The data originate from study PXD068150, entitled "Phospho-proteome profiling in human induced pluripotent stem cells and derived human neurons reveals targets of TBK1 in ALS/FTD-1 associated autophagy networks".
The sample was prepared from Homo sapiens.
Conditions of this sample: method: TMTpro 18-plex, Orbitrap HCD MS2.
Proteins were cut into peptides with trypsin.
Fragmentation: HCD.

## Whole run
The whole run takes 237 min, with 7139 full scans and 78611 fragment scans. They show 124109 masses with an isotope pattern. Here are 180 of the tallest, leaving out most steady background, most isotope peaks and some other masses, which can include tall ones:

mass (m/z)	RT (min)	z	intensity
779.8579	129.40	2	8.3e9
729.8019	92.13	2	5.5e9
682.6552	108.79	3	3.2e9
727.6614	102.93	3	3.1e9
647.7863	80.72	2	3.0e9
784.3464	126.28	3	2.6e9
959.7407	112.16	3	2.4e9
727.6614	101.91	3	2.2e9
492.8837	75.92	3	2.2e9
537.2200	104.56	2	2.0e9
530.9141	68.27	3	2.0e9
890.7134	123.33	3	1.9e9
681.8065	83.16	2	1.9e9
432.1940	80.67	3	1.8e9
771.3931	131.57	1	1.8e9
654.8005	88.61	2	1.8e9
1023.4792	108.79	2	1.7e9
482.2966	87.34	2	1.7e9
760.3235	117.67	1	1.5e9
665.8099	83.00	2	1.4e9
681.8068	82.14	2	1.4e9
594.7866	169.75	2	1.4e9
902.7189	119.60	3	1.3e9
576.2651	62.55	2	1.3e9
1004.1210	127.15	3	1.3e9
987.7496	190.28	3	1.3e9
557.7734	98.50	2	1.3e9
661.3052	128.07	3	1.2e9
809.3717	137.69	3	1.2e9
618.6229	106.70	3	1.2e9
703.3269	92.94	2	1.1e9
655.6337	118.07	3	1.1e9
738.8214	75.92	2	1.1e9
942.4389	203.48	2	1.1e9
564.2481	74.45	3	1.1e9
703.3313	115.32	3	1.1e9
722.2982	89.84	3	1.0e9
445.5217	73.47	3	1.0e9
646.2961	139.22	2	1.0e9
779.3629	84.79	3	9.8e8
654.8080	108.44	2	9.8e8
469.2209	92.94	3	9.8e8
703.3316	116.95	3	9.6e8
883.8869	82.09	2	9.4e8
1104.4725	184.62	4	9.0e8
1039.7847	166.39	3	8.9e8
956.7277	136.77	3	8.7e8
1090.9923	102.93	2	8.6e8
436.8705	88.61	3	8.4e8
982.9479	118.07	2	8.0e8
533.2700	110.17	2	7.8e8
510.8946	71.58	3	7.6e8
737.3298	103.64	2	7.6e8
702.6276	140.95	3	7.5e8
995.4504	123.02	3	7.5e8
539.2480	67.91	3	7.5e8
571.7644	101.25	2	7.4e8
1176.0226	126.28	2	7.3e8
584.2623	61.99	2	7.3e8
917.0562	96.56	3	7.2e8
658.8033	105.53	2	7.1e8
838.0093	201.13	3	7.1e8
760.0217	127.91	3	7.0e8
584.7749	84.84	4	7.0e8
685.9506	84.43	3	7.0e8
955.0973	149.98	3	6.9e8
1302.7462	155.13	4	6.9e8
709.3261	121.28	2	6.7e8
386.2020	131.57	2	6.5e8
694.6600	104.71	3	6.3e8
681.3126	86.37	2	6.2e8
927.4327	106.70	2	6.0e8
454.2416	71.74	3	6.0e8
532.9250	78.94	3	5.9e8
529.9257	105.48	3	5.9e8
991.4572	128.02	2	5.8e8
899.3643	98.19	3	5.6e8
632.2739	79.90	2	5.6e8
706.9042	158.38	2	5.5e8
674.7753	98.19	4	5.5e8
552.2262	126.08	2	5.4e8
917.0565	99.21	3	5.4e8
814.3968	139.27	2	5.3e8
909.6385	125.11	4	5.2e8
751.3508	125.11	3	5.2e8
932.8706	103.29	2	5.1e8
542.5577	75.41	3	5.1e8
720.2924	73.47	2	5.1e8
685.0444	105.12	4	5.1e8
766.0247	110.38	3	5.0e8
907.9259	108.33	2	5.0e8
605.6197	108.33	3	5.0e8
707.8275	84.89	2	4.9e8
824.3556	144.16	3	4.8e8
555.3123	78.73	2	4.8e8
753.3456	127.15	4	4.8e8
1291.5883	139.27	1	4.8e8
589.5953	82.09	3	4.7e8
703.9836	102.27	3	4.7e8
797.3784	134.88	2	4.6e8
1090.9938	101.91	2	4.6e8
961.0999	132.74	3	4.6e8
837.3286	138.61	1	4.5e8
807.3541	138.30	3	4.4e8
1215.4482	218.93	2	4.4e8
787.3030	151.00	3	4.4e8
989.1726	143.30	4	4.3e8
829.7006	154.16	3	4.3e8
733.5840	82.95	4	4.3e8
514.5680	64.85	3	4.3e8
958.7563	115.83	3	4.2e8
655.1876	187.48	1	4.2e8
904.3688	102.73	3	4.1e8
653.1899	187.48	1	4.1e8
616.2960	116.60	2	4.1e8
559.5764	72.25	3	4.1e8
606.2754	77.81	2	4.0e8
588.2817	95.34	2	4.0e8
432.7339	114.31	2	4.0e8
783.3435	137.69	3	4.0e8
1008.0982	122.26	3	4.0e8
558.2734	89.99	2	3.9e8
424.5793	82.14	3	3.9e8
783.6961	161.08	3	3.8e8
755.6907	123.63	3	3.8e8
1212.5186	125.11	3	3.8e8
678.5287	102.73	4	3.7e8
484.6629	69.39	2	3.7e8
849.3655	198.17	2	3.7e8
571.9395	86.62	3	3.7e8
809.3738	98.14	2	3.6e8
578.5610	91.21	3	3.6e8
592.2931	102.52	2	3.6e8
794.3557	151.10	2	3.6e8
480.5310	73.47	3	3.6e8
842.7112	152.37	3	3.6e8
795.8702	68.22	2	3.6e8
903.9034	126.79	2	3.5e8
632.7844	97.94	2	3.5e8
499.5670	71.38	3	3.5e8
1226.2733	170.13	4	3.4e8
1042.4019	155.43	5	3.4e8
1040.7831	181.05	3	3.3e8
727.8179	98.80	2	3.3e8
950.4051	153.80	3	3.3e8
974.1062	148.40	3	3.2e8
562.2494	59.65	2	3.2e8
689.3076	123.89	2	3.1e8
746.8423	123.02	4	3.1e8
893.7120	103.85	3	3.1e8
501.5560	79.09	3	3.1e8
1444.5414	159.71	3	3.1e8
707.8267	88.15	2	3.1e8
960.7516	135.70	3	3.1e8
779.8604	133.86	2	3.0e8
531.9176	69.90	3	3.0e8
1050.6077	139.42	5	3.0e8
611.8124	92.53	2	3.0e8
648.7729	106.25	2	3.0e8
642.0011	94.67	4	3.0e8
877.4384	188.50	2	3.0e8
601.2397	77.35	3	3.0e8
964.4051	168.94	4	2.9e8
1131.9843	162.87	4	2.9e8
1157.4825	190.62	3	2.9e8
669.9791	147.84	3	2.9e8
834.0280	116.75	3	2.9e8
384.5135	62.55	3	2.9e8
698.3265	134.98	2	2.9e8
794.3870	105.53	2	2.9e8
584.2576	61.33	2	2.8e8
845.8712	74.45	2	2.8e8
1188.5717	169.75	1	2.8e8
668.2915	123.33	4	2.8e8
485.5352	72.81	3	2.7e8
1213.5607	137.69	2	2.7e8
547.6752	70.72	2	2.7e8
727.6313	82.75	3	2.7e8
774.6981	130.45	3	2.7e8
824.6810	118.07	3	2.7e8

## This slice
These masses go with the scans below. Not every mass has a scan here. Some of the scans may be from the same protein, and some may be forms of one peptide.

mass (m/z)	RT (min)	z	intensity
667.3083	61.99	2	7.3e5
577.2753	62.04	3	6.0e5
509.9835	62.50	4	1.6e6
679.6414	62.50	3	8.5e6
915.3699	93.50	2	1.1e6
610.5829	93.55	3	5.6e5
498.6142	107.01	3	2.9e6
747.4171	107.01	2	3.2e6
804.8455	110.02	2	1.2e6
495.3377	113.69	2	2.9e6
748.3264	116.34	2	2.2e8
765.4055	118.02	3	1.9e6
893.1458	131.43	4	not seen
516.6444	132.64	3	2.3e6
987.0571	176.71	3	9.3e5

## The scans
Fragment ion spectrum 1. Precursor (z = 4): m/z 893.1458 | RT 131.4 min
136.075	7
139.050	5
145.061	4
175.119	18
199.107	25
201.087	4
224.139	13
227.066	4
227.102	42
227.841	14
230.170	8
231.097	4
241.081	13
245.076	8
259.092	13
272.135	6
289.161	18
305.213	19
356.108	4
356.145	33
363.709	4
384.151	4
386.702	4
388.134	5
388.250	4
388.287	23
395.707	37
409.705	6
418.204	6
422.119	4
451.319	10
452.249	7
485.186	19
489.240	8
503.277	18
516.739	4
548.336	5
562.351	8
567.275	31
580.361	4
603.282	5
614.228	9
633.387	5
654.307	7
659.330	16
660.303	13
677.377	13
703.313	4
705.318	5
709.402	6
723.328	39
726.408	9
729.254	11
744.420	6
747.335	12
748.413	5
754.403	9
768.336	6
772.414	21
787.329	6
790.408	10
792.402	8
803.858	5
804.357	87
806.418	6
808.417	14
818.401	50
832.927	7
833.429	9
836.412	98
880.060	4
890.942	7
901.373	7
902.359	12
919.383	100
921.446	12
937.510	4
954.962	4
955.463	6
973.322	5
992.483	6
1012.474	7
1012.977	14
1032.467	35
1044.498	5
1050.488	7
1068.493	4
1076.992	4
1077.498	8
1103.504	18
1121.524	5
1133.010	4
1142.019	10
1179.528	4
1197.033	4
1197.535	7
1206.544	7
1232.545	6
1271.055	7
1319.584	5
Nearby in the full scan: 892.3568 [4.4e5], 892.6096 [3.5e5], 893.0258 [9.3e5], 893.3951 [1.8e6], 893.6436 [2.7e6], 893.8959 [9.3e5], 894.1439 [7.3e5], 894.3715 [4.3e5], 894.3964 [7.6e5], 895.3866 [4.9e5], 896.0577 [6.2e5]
Proposed peptide: (tmtpro)-M(ox)DSS(ph)LPEEEEDEDK(tmtpro)EAINGSGNAENR
Reliability: very likely
Peak identities: y1 = 175.119, y2-NH3 = 272.135, y2 = 289.161, intact tag = 305.213, int PEE = 356.145, int EEE = 388.134, y3 = 418.204, b1 = 452.249, int PEEE = 485.186, y4 = 489.240, b2-CH4SO = 503.277, b2 = 567.275, y5 = 603.282, int PEEEE = 614.228, int K(tmtpro)EA = 633.387, b3 = 654.307, y6 = 660.303, int EDK(tmtpro) = 677.377, b4-H3PO4 = 723.328, int PEEEED = 729.254, y7 = 747.335, int DK(tmtpro)EA = 748.413, y8-NH3 = 787.329, int DEDK(tmtpro) = 792.402, y8 = 804.357, int EDK(tmtpro)E = 806.418, b5-H3PO4 = 836.412, y9-NH3 = 901.373, y19-NH3(2+) = 1197.033, y19-NH3(2+)+i = 1197.535

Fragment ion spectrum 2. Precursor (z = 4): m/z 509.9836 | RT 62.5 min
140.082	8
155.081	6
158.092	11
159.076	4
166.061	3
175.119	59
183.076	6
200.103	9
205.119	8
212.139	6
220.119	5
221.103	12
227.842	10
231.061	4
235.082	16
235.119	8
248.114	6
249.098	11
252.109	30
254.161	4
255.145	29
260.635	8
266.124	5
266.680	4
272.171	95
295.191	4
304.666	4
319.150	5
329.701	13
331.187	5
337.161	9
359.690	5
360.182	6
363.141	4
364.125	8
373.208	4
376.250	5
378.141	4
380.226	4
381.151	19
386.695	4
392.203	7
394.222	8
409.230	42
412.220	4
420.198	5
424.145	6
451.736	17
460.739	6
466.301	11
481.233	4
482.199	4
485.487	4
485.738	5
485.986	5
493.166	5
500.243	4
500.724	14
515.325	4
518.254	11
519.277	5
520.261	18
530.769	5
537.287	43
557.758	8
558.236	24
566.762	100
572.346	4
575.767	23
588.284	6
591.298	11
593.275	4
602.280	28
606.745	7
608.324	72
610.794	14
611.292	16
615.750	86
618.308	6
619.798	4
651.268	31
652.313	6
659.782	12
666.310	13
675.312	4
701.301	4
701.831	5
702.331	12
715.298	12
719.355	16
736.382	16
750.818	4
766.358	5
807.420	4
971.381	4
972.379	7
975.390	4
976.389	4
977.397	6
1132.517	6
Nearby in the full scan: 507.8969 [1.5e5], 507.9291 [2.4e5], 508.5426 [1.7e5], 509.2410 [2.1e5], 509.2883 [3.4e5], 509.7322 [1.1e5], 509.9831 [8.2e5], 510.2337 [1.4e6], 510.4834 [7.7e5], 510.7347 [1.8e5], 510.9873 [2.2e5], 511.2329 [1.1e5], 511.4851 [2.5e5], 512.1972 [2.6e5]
Proposed peptide: (tmtpro)-ARGS(ph)EDDDAQAQHPR
Reliability: near certain
Peak identities: y1-NH3 = 158.092, y1 = 175.119, int AQ = 200.103, y3(2+) = 205.119, int DD = 231.061, int HP = 235.119, y2-H2O = 254.161, y2-NH3 = 255.145, y4-NH3(2+) = 260.635, int QH = 266.124, b2(2+) = 266.680, y2 = 272.171, b3(2+) = 295.191, y5(2+) = 304.666, b4-H3PO4(2+) = 329.701, int AQH = 337.161, y6-NH3(2+) = 360.182, b1 = 376.250, y3-NH3 = 392.203, b5-H3PO4(2+) = 394.222, y3 = 409.230, b6-H3PO4(2+) = 451.736, parent-H3PO4(4+) = 485.487, parent-H3PO4(4+)+i = 485.738, parent-H3PO4(4+)+2i = 485.986, b6(2+) = 500.724, b2-NH3 = 515.325, y4-H2O = 519.277, y4-NH3 = 520.261, y4 = 537.287, b7(2+) = 558.236, b8-H3PO4(2+) = 566.762, b3-NH3 = 572.346, y5-NH3 = 591.298, b9-H3PO4(2+) = 602.280, b8-H2O(2+) = 606.745, y5 = 608.324, b8(2+) = 615.750, b9(2+) = 651.268, b10-H3PO4(2+) = 666.310, b11-H3PO4(2+) = 701.831, b10(2+) = 715.298, y6-NH3 = 719.355, y6 = 736.382, b11(2+) = 750.818, y7 = 807.420, b8-H3PO4 = 1132.517

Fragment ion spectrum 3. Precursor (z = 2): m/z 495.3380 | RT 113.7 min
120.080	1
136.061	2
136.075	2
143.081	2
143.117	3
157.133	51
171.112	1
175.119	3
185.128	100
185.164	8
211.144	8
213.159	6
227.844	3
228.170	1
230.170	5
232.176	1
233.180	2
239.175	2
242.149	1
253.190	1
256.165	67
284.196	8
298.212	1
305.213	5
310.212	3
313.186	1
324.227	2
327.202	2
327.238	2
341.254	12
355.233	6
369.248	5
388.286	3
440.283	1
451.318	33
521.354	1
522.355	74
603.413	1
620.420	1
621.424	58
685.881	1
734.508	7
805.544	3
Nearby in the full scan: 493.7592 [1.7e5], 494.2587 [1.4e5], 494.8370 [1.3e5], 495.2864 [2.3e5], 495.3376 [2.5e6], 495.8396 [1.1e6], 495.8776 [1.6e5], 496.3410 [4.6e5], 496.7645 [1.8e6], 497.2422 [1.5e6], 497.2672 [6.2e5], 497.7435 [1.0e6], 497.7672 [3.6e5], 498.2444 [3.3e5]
Proposed peptide: LAAIVAK(tmtpro)
Reliability: near certain
Peak identities: int AA = 143.081, int VA-CO = 143.117, a2 = 157.133, int VA = 171.112, b2 = 185.128, int IV-CO = 185.164, int IV = 213.159, a3 = 228.170, b3 = 256.165, int AIV = 284.196, intact tag = 305.213, a4 = 341.254, int AAIV = 355.233, b4 = 369.248, y1 = 451.318, y2 = 522.355, y3-H2O = 603.413, y3 = 621.424, y4 = 734.508, y5 = 805.544

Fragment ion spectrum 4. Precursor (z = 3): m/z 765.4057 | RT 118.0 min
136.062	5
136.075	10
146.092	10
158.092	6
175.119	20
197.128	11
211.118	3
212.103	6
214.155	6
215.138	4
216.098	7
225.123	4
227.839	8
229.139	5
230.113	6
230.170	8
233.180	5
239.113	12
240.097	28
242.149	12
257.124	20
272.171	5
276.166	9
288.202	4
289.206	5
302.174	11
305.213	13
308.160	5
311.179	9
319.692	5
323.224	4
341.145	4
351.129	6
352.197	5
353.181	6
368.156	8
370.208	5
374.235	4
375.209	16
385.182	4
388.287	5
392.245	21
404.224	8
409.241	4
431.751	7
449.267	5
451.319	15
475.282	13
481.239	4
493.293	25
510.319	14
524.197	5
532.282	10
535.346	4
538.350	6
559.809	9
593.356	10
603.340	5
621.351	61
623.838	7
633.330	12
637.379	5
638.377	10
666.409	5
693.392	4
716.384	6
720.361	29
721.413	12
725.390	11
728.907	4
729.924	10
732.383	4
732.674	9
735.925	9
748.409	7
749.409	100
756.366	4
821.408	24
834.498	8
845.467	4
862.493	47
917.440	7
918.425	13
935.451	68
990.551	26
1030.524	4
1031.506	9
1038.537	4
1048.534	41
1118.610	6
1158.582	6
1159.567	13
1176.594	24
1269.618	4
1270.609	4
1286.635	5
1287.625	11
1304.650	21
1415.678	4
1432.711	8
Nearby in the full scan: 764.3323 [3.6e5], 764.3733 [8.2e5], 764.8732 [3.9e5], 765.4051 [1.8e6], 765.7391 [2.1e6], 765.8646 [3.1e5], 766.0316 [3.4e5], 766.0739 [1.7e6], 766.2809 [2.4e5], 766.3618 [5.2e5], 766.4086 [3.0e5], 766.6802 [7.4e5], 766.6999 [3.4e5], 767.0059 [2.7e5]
Proposed peptide: (tmtpro)-STQQLQQQLNTSTQQTR
Reliability: near certain
Peak identities: y1-NH3 = 158.092, y1 = 175.119, int TQ-H2O = 212.103, int QL-CO = 214.155, int NT = 216.098, int TQ = 230.113, int QL = 242.149, int QQ = 257.124, y2 = 276.166, intact tag = 305.213, y5-H2O(2+) = 308.160, int QQL = 370.208, int QQQ = 385.182, b1 = 392.245, y3 = 404.224, b2-H2O = 475.282, b2 = 493.293, y4 = 532.282, a3 = 593.356, b3-H2O = 603.340, b3 = 621.351, y5 = 633.330, y6 = 720.361, a4 = 721.413, b4-NH3 = 732.383, b4 = 749.409, y7 = 821.408, a5 = 834.498, b5-NH3 = 845.467, b5 = 862.493, y8-H2O = 917.440, y8-NH3 = 918.425, y8 = 935.451, b6 = 990.551, y9-H2O = 1030.524, y9-NH3 = 1031.506, y9 = 1048.534, b7 = 1118.610, y10-H2O = 1158.582, y10-NH3 = 1159.567, y10 = 1176.594, y11-H2O = 1286.635, y11-NH3 = 1287.625, y11 = 1304.650, y12-NH3 = 1415.678, y12 = 1432.711

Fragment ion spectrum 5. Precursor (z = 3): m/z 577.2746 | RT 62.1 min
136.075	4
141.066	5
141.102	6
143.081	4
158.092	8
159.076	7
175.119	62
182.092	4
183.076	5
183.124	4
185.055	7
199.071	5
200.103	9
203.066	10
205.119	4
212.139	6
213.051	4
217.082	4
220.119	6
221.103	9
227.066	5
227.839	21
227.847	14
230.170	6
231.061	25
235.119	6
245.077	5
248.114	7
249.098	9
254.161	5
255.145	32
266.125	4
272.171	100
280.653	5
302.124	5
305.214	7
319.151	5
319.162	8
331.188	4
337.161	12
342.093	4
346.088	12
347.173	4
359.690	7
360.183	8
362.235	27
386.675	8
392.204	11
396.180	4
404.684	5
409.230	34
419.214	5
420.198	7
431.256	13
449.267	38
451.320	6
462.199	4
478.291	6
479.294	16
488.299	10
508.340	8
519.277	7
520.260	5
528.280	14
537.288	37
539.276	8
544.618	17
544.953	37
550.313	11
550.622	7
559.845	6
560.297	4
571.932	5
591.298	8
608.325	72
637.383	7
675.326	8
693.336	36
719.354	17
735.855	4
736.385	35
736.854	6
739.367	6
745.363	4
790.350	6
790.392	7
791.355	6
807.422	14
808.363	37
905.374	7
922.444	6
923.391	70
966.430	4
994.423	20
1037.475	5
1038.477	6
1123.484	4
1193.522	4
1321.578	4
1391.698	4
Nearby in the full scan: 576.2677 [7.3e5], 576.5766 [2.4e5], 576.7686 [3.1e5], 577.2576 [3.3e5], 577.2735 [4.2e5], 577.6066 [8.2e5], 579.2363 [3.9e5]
Against scan 2, the neutral mass is about 307.10 Da lighter. Shared peaks include that scan's y1, y2, y3, y3(2+), y4, y5, y6 and y7.
Proposed peptide: (tmtpro)-GSEDDDAQAQHPR
Reliability: near certain
Peak identities: y1-NH3 = 158.092, y1 = 175.119, int SE-H2O = 199.071, int AQ = 200.103, int DD-CO = 203.066, y3(2+) = 205.119, int SE = 217.082, int ED-H2O = 227.066, int DD = 231.061, int HP = 235.119, int ED = 245.077, y2-H2O = 254.161, y2-NH3 = 255.145, int QH = 266.125, y2 = 272.171, intact tag = 305.214, int AQH = 337.161, int DDD = 346.088, y6-NH3(2+) = 360.183, b1 = 362.235, y3-NH3 = 392.204, y3 = 409.230, b2-H2O = 431.256, b2 = 449.267, y4-H2O = 519.277, y4-NH3 = 520.260, y4 = 537.288, a3 = 550.313, b3-H2O = 560.297, y5-NH3 = 591.298, y5 = 608.325, b4-H2O = 675.326, b4 = 693.336, y6-NH3 = 719.354, y6 = 736.385, b5-H2O = 790.350, y7-NH3 = 790.392, y7 = 807.422, b5 = 808.363, b6-H2O = 905.374, y8 = 922.444, b6 = 923.391, a7 = 966.430, b7 = 994.423, y9 = 1037.475, y9+i = 1038.477, b9 = 1193.522, b10 = 1321.578

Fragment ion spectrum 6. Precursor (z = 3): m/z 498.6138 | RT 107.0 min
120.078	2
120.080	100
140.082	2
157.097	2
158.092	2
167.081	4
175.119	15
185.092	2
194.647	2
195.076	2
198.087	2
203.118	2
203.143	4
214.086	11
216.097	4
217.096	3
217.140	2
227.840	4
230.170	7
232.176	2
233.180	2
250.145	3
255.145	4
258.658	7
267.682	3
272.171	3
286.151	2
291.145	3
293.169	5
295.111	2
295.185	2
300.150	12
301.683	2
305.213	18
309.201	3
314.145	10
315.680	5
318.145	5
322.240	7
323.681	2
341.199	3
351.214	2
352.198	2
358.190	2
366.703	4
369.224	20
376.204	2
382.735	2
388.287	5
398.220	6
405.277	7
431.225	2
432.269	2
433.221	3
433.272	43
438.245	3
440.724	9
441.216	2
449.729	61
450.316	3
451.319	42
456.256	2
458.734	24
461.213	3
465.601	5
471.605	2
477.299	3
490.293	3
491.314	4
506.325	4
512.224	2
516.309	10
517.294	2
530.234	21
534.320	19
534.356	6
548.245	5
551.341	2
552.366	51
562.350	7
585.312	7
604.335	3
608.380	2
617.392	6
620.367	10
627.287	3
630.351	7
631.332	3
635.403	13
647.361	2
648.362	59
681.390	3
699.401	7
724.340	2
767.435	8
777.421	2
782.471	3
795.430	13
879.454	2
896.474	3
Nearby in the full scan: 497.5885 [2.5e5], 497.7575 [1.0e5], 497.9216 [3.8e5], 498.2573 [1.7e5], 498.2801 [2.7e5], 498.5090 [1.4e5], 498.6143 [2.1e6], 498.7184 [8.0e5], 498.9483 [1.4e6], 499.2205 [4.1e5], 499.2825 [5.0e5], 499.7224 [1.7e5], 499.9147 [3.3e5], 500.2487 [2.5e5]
Proposed peptide: (tmtpro)-QTNFM(ox)TK(tmtpro)
Reliability: near certain
Peak identities: Imm-F = 120.080, int TN-H2O = 198.087, int TN = 216.097, y2-H2O(2+) = 267.682, int FM(ox) = 295.111, intact tag = 305.213, y3-H2O(2+) = 341.199, a1 = 405.277, b1 = 433.272, y1 = 451.319, a2 = 506.325, b2-H2O = 516.309, b2-NH3 = 517.294, b2 = 534.320, y2-H2O = 534.356, y2 = 552.366, a3 = 620.367, b3-H2O = 630.351, b3-NH3 = 631.332, y3-CH4SO = 635.403, b3 = 648.362, y3-H2O = 681.390, y3 = 699.401, a4 = 767.435, b4-H2O = 777.421, y4-CH4SO = 782.471, b4 = 795.430

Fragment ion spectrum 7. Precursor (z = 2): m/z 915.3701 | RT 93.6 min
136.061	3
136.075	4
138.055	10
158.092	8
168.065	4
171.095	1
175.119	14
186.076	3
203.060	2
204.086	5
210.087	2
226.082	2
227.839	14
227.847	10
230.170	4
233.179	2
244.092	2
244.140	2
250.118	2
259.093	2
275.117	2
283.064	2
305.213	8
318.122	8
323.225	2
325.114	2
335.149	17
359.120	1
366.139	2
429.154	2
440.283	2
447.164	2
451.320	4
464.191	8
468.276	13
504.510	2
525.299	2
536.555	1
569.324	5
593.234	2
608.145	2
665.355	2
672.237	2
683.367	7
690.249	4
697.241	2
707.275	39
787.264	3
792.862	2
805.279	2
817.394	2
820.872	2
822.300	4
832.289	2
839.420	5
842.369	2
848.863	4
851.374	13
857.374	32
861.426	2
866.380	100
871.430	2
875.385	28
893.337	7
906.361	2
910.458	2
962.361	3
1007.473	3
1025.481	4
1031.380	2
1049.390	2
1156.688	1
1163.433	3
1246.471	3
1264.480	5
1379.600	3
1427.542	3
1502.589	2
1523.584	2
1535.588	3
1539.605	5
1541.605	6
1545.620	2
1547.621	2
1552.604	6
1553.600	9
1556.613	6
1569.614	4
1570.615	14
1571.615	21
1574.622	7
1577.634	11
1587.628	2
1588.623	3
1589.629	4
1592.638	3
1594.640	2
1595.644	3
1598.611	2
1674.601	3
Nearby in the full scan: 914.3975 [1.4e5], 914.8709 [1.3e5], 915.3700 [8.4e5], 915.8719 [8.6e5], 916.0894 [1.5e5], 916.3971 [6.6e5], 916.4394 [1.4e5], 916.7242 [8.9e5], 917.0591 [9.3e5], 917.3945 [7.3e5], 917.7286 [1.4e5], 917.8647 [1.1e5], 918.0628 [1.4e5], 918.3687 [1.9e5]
Proposed peptide: (tmtpro)-YTNSS(ph)ADNEEC(cam)R
Reliability: very likely
Runners-up: (tmtpro)-YTNS(ph)SADNEEC(cam)R [long shot]
Peak identities for the first candidate: Imm-Y = 136.075, y1-NH3 = 158.092, y1 = 175.119, int NE-H2O = 226.082, int NE = 244.092, int EE = 259.093, intact tag = 305.213, y2-NH3 = 318.122, y2 = 335.149, int DNE = 359.120, a1 = 440.283, y3-NH3 = 447.164, y3 = 464.191, b1 = 468.276, b2 = 569.324, y4 = 593.234, b3-H2O = 665.355, b3 = 683.367, y5-NH3 = 690.249, y5 = 707.275, y6-NH3 = 805.279, y6 = 822.300, b5-H3PO4 = 839.420, parent-H3PO4(2+) = 866.380, y7 = 893.337, parent-H2O(2+) = 906.361, b6-H3PO4 = 910.458, y8-H3PO4 = 962.361, b7-H3PO4 = 1025.481, y9-H3PO4 = 1049.390, y10-H3PO4 = 1163.433, y11-H3PO4 = 1264.480

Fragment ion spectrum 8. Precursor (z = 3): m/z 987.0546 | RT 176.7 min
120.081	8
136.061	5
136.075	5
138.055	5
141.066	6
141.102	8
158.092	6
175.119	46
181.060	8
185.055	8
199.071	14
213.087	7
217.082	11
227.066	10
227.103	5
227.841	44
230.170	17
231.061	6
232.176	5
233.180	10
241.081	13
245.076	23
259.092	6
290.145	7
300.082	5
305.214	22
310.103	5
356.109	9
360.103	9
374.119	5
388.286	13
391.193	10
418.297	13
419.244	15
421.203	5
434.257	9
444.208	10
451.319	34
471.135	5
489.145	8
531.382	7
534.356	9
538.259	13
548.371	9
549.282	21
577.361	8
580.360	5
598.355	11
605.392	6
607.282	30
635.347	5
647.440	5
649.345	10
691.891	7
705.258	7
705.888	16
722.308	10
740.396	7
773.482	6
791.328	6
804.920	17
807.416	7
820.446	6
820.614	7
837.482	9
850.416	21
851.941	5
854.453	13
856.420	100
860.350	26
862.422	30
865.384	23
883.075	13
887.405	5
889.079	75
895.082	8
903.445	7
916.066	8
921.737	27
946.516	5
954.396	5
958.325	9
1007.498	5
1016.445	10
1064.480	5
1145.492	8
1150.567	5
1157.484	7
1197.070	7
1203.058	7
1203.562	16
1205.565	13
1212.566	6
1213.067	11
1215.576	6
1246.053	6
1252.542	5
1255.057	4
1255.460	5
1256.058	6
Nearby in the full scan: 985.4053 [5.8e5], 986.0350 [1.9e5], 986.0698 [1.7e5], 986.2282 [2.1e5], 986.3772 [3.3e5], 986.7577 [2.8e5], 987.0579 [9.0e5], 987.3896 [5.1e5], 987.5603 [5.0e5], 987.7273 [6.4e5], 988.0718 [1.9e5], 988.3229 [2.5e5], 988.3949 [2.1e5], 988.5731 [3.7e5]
Proposed peptide: (tmtpro)-EDSNDK(tmtpro)IS(ph)EVS(ph)S(ph)DS(ph)FTDR
Reliability: near certain
Peak identities: Imm-F = 120.081, y1-NH3 = 158.092, y1 = 175.119, y2 = 290.145, intact tag = 305.214, y3 = 391.193, b1 = 434.257, y4 = 538.259, b2 = 549.282, y5-H3PO4 = 607.282, b6(2+) = 649.345, y5 = 705.258, b7(2+) = 705.888, y6-H3PO4 = 722.308, b8-H3PO4(2+) = 740.396, b9-H3PO4(2+) = 804.920, b10-H3PO4(2+) = 854.453, b5 = 865.384, b10(2+) = 903.445, parent-H3PO4(3+) = 954.396

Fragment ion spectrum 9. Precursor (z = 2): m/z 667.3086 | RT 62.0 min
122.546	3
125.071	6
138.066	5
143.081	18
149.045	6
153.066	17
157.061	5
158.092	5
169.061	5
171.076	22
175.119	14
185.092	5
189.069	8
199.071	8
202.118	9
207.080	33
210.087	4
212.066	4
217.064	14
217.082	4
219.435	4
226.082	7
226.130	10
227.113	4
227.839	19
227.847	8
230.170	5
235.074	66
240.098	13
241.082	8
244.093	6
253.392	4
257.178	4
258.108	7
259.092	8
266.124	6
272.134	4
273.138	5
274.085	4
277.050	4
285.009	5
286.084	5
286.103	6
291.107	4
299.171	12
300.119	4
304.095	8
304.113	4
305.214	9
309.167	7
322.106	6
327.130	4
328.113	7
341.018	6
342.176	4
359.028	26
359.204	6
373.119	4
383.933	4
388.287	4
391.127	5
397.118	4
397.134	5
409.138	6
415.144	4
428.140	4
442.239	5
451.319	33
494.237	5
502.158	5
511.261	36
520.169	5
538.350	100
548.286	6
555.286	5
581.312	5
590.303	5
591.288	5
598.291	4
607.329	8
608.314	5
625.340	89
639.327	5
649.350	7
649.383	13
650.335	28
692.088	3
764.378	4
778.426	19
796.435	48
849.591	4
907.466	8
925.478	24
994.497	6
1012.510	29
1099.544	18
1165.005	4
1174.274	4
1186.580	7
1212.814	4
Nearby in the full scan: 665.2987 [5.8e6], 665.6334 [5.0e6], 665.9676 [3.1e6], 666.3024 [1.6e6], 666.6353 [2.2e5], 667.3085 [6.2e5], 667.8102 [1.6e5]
Proposed peptide: M(ox)SSSEEESK(tmtpro)
Reliability: near certain
Peak identities: b2-CH4SO = 171.076, int SE-H2O = 199.071, a2 = 207.080, b2-H2O = 217.064, int SE = 217.082, b2 = 235.074, int EE-H2O = 241.082, b3-CH4SO = 258.108, int EE = 259.092, int SSE-H2O = 286.103, b3-H2O = 304.095, int SSE = 304.113, intact tag = 305.214, b3 = 322.106, b4-H2O = 391.127, b4 = 409.138, y1 = 451.319, b5-H2O = 520.169, y2 = 538.350, y3-H2O = 649.383, y4-H2O = 778.426, y4 = 796.435, y5-H2O = 907.466, y5 = 925.478, y6-H2O = 994.497, y6 = 1012.510, y7 = 1099.544, y8 = 1186.580

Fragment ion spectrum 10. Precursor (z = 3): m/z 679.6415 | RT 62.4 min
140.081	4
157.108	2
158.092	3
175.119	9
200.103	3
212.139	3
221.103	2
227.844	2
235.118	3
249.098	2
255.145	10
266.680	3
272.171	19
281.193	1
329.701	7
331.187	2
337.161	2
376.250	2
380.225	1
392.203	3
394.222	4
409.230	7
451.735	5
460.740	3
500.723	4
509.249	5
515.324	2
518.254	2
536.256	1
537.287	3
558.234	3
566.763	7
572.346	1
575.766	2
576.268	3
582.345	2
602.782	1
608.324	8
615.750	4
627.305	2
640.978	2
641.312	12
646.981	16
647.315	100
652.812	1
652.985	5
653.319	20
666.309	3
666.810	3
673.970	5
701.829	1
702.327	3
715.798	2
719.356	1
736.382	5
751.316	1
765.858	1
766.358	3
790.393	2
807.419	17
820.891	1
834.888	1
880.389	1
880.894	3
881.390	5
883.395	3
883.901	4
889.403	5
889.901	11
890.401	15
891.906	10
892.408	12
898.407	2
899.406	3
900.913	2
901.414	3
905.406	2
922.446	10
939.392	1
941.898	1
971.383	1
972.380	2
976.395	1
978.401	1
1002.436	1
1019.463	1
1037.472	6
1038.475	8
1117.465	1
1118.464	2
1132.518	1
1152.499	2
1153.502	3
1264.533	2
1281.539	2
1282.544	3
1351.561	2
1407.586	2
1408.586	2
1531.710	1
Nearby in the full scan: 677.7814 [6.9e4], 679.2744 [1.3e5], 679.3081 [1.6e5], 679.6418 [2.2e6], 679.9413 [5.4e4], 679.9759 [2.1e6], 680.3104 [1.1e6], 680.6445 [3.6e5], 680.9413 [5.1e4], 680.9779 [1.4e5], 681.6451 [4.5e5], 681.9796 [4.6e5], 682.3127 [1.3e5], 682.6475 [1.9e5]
The same neutral mass as scan 2, in a different charge state and at about the same time. Recurring here: that scan's b8(2+), y1, y2, y3, y4, y5, y6 and y7.
Proposed peptide: (tmtpro)-ARGS(ph)EDDDAQAQHPR
Reliability: near certain
Peak identities: y1-H2O = 157.108, y1-NH3 = 158.092, y1 = 175.119, y2-NH3 = 255.145, b2(2+) = 266.680, y2 = 272.171, b4-H3PO4(2+) = 329.701, int AQH = 337.161, b1 = 376.250, y3-NH3 = 392.203, b5-H3PO4(2+) = 394.222, y3 = 409.230, b6-H3PO4(2+) = 451.735, b6(2+) = 500.723, b7-H3PO4(2+) = 509.249, b2-NH3 = 515.324, y4 = 537.287, b7(2+) = 558.234, b8-H3PO4(2+) = 566.763, b3-NH3 = 572.346, y5 = 608.324, b8(2+) = 615.750, parent-H3PO4(3+) = 646.981, b10-H3PO4(2+) = 666.309, b10-H3PO4(2+)+i = 666.810, parent-NH3(3+) = 673.970, b11-H3PO4(2+) = 701.829, y6-NH3 = 719.356, y6 = 736.382, b12-H3PO4(2+) = 765.858, y7-NH3 = 790.393, y7 = 807.419, y8 = 922.446, y9-H2O = 1019.463, y9 = 1037.472, y9+i = 1038.475, b8-H3PO4 = 1132.518, y10 = 1152.499, y10+i = 1153.502, y11 = 1281.539, y11+i = 1282.544, y13-H3PO4 = 1407.586, y13-H3PO4+i = 1408.586

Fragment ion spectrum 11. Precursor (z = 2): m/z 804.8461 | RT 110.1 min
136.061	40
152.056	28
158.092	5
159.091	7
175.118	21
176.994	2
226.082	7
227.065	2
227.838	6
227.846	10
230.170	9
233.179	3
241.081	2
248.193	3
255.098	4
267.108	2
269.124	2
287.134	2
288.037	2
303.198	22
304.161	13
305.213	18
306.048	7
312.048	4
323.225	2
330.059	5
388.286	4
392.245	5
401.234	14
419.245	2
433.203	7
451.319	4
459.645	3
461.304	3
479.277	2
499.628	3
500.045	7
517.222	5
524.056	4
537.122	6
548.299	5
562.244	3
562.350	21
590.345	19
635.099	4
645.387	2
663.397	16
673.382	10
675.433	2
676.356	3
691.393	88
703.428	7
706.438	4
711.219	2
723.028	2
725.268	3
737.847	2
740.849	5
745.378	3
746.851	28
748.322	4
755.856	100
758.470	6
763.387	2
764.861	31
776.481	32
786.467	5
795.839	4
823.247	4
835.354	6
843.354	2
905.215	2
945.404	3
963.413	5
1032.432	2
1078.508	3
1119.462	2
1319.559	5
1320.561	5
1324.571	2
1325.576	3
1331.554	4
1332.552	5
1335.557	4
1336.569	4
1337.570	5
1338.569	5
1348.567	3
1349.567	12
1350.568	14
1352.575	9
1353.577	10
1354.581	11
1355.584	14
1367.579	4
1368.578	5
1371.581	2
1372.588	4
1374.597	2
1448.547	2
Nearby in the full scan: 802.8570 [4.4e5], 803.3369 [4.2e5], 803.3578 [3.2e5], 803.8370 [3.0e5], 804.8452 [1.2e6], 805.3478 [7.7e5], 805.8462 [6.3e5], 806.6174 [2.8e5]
Proposed peptide: (tmtpro)-SSS(ph)QSWEEER
Reliability: near certain
Peak identities: y1-NH3 = 158.092, Imm-W = 159.091, y1 = 175.118, y2-NH3 = 287.134, y2 = 304.161, intact tag = 305.213, b1 = 392.245, y3 = 433.203, b2 = 479.277, b3-H3PO4 = 548.299, y4 = 562.244, b4-H3PO4 = 676.356, y5 = 748.322, parent-H3PO4(2+) = 755.856, b5-H3PO4 = 763.387, parent-H2O(2+) = 795.839, y6 = 835.354, b5-H2O = 843.354, y7-H2O = 945.404, y7 = 963.413, y8-H3PO4 = 1032.432, b7-H3PO4 = 1078.508, y9-H3PO4 = 1119.462

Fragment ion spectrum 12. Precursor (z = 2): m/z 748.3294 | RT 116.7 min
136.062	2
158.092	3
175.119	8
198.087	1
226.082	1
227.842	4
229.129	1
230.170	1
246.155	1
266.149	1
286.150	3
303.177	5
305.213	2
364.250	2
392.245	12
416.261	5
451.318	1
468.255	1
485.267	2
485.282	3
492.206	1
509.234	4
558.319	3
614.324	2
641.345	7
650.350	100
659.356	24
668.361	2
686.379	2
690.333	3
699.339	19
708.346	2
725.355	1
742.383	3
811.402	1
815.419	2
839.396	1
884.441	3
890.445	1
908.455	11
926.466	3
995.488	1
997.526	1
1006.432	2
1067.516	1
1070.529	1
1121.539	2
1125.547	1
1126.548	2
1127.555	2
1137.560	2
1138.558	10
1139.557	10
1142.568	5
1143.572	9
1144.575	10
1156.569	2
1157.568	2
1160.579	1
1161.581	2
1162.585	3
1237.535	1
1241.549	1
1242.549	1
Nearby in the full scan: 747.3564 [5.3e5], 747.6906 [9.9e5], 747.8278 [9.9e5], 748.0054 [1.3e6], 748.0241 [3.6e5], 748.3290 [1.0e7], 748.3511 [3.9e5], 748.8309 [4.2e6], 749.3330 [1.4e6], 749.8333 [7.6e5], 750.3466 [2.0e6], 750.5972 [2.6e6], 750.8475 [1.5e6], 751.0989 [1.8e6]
Proposed peptide: (tmtpro)-SPS(ph)QES(ph)IGAR
Reliability: likely
Runners-up: (tmtpro)-S(ph)PSQES(ph)IGAR [long shot]
Peak identities for the first candidate: y1-NH3 = 158.092, y1 = 175.119, y2-NH3 = 229.129, y2 = 246.155, y3-NH3 = 286.150, y3 = 303.177, intact tag = 305.213, a1 = 364.250, b1 = 392.245, y4 = 416.261, y5-H3PO4 = 485.282, b3-H3PO4 = 558.319, y6-H3PO4 = 614.324, b4-H3PO4 = 686.379, parent-H3PO4(2+) = 699.339, y7-H3PO4 = 742.383, b5-H3PO4 = 815.419, y9-H3PO4 = 1006.432

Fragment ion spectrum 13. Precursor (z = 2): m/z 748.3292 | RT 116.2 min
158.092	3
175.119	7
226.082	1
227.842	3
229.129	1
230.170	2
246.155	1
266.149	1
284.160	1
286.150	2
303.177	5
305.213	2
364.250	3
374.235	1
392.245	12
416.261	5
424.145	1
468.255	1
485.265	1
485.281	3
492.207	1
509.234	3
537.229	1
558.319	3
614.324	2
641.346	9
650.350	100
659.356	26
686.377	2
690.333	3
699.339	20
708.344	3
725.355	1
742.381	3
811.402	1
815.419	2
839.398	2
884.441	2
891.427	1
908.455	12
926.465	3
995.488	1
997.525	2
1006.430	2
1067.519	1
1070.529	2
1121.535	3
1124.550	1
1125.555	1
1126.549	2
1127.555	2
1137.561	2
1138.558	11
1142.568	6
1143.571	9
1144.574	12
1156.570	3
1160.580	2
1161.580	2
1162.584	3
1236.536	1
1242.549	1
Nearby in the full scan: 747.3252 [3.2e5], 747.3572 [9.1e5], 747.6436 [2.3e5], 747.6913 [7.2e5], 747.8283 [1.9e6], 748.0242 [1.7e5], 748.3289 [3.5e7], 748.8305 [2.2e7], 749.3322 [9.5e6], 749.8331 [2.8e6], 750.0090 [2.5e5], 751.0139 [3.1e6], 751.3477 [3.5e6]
Proposed peptide: (tmtpro)-SPS(ph)QES(ph)IGAR
Reliability: toss-up
Runners-up: (tmtpro)-S(ph)PSQES(ph)IGAR [toss-up]
Peak identities for the first candidate: y1-NH3 = 158.092, y1 = 175.119, y2-NH3 = 229.129, y2 = 246.155, y3-NH3 = 286.150, y3 = 303.177, intact tag = 305.213, a1 = 364.250, b1 = 392.245, y4 = 416.261, y5-H3PO4 = 485.281, b3-H3PO4 = 558.319, y6-H3PO4 = 614.324, b4-H3PO4 = 686.377, parent-H3PO4(2+) = 699.339, y7-H3PO4 = 742.381, b5-H3PO4 = 815.419, y9-H3PO4 = 1006.430

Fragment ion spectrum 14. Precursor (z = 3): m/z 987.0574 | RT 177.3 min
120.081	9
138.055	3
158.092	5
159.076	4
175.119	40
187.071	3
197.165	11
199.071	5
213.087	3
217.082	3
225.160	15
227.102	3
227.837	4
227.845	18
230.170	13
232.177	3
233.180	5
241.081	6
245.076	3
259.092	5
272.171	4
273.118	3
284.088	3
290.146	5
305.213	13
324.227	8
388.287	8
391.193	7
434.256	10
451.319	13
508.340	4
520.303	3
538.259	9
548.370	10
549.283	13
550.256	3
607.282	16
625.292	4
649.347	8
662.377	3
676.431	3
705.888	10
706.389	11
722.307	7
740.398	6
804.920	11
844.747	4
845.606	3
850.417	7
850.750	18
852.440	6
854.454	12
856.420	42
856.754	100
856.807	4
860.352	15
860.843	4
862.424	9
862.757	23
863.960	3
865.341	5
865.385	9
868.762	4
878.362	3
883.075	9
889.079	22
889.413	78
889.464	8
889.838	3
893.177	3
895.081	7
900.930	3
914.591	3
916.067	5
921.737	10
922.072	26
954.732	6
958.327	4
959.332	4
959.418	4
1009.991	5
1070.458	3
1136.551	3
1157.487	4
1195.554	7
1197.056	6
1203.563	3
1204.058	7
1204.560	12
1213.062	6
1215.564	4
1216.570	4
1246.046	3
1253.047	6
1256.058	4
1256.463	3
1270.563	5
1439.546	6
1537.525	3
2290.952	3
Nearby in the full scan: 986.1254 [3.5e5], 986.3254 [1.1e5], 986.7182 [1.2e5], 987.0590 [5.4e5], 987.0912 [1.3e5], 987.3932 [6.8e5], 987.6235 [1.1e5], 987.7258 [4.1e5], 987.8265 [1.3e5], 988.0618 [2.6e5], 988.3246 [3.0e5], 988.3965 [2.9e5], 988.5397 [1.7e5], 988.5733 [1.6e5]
The same precursor as scan 8. Shared peaks include scan 8's b2, b5, b6(2+), b7(2+), y1, y2, y3 and y4.
Proposed peptide: (tmtpro)-EDSNDK(tmtpro)IS(ph)EVS(ph)S(ph)DS(ph)FTDR
Reliability: near certain
Peak identities: Imm-F = 120.081, y1-NH3 = 158.092, y1 = 175.119, y2-NH3 = 273.118, y2 = 290.146, intact tag = 305.213, y3 = 391.193, b1 = 434.256, y4 = 538.259, b2 = 549.283, y5-H3PO4 = 607.282, b6(2+) = 649.347, b7(2+) = 705.888, b7(2+)+i = 706.389, y6-H3PO4 = 722.307, b8-H3PO4(2+) = 740.398, b9-H3PO4(2+) = 804.920, b10-H3PO4(2+) = 854.454, b5 = 865.385

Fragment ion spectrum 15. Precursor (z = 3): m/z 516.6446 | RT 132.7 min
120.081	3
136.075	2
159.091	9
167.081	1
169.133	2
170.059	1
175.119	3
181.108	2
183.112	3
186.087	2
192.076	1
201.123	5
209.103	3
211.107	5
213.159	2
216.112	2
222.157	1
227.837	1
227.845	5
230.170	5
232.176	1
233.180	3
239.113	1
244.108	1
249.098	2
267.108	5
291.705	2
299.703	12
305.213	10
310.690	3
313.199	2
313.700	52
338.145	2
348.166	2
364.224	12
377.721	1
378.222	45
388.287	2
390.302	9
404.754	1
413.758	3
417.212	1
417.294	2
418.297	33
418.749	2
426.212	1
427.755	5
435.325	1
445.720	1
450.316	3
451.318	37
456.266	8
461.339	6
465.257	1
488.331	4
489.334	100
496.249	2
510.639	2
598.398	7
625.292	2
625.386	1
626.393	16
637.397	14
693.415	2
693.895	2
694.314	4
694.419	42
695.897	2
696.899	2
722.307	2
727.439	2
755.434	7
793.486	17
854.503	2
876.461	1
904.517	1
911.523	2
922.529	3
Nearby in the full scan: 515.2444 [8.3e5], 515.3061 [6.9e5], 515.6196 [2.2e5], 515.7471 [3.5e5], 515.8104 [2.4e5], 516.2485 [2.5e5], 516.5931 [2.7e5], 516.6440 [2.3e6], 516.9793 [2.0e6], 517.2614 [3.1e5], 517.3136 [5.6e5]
Proposed peptide: (tmtpro)-LAHEVGWK(tmtpro)
Reliability: near certain
Peak identities: Imm-W = 159.091, int AH-CO = 181.108, int AH = 209.103, int GW-CO = 216.112, int HE-CO = 239.113, int GW = 244.108, int HE-H2O = 249.098, int HE = 267.108, intact tag = 305.213, y2-NH3(2+) = 310.690, b3(2+) = 313.700, int AHE = 338.145, b4(2+) = 378.222, a1 = 390.302, b1 = 418.297, b5-H2O(2+) = 418.749, b5(2+) = 427.755, y1 = 451.318, b6(2+) = 456.266, a2 = 461.339, b2 = 489.334, parent-H2O(3+) = 510.639, a3 = 598.398, b3 = 626.393, y2 = 637.397, y3 = 694.419, a4 = 727.439, b4 = 755.434, y4 = 793.486, b5 = 854.503, y5-H2O = 904.517, b6 = 911.523, y5 = 922.529

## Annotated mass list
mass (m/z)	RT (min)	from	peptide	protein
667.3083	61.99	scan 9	M(ox)SSSEEESK(tmtpro)	YARS1
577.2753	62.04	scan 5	(tmtpro)-GSEDDDAQAQHPR	ANKRD11
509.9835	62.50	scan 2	(tmtpro)-ARGS(ph)EDDDAQAQHPR	ANKRD11
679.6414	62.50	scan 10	(tmtpro)-ARGS(ph)EDDDAQAQHPR	ANKRD11
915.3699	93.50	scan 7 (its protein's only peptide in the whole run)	(tmtpro)-YTNSS(ph)ADNEEC(cam)R (site uncertain)	TENM3 (rests on one peptide)
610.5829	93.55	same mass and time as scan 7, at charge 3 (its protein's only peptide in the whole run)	(tmtpro)-YTNSS(ph)ADNEEC(cam)R (site uncertain)	TENM3 (rests on one peptide)
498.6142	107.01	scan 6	(tmtpro)-QTNFM(ox)TK(tmtpro)	YARS1
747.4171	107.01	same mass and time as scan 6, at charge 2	(tmtpro)-QTNFM(ox)TK(tmtpro)	YARS1
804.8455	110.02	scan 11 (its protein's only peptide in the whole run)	(tmtpro)-SSS(ph)QSWEEER	AKNA (rests on one peptide)
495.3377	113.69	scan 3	LAAIVAK(tmtpro)	RPL13A
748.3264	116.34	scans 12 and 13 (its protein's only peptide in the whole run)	(tmtpro)-SPS(ph)QES(ph)IGAR (site uncertain)	CASKIN2 (rests on one peptide)
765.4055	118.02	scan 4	(tmtpro)-STQQLQQQLNTSTQQTR	ANKRD11
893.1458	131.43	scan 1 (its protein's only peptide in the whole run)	(tmtpro)-M(ox)DSS(ph)LPEEEEDEDK(tmtpro)EAINGSGNAENR	MAGI3 (rests on one peptide)
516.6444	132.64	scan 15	(tmtpro)-LAHEVGWK(tmtpro)	RPL13A
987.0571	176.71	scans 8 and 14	(tmtpro)-EDSNDK(tmtpro)IS(ph)EVS(ph)S(ph)DS(ph)FTDR	ANKRD11

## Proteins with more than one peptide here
- Scans 2, 4, 5, 8, 10 and 14: 4 peptides of Ankyrin repeat domain-containing protein 11 (ANKRD11, Q6UB99). These scans cover residues 1294-1311, 2371-2385 and 2392-2408 of its 2663 residues.
- Scans 3 and 15: 2 peptides of Large ribosomal subunit protein uL13 (RPL13A, P40429). These scans cover residues 19-25 and 141-148 of its 203 residues.
- Scans 6 and 9: 2 peptides of Tyrosine--tRNA ligase, cytoplasmic (YARS1, P54577). These scans cover residues 223-231 and 507-513 of its 528 residues.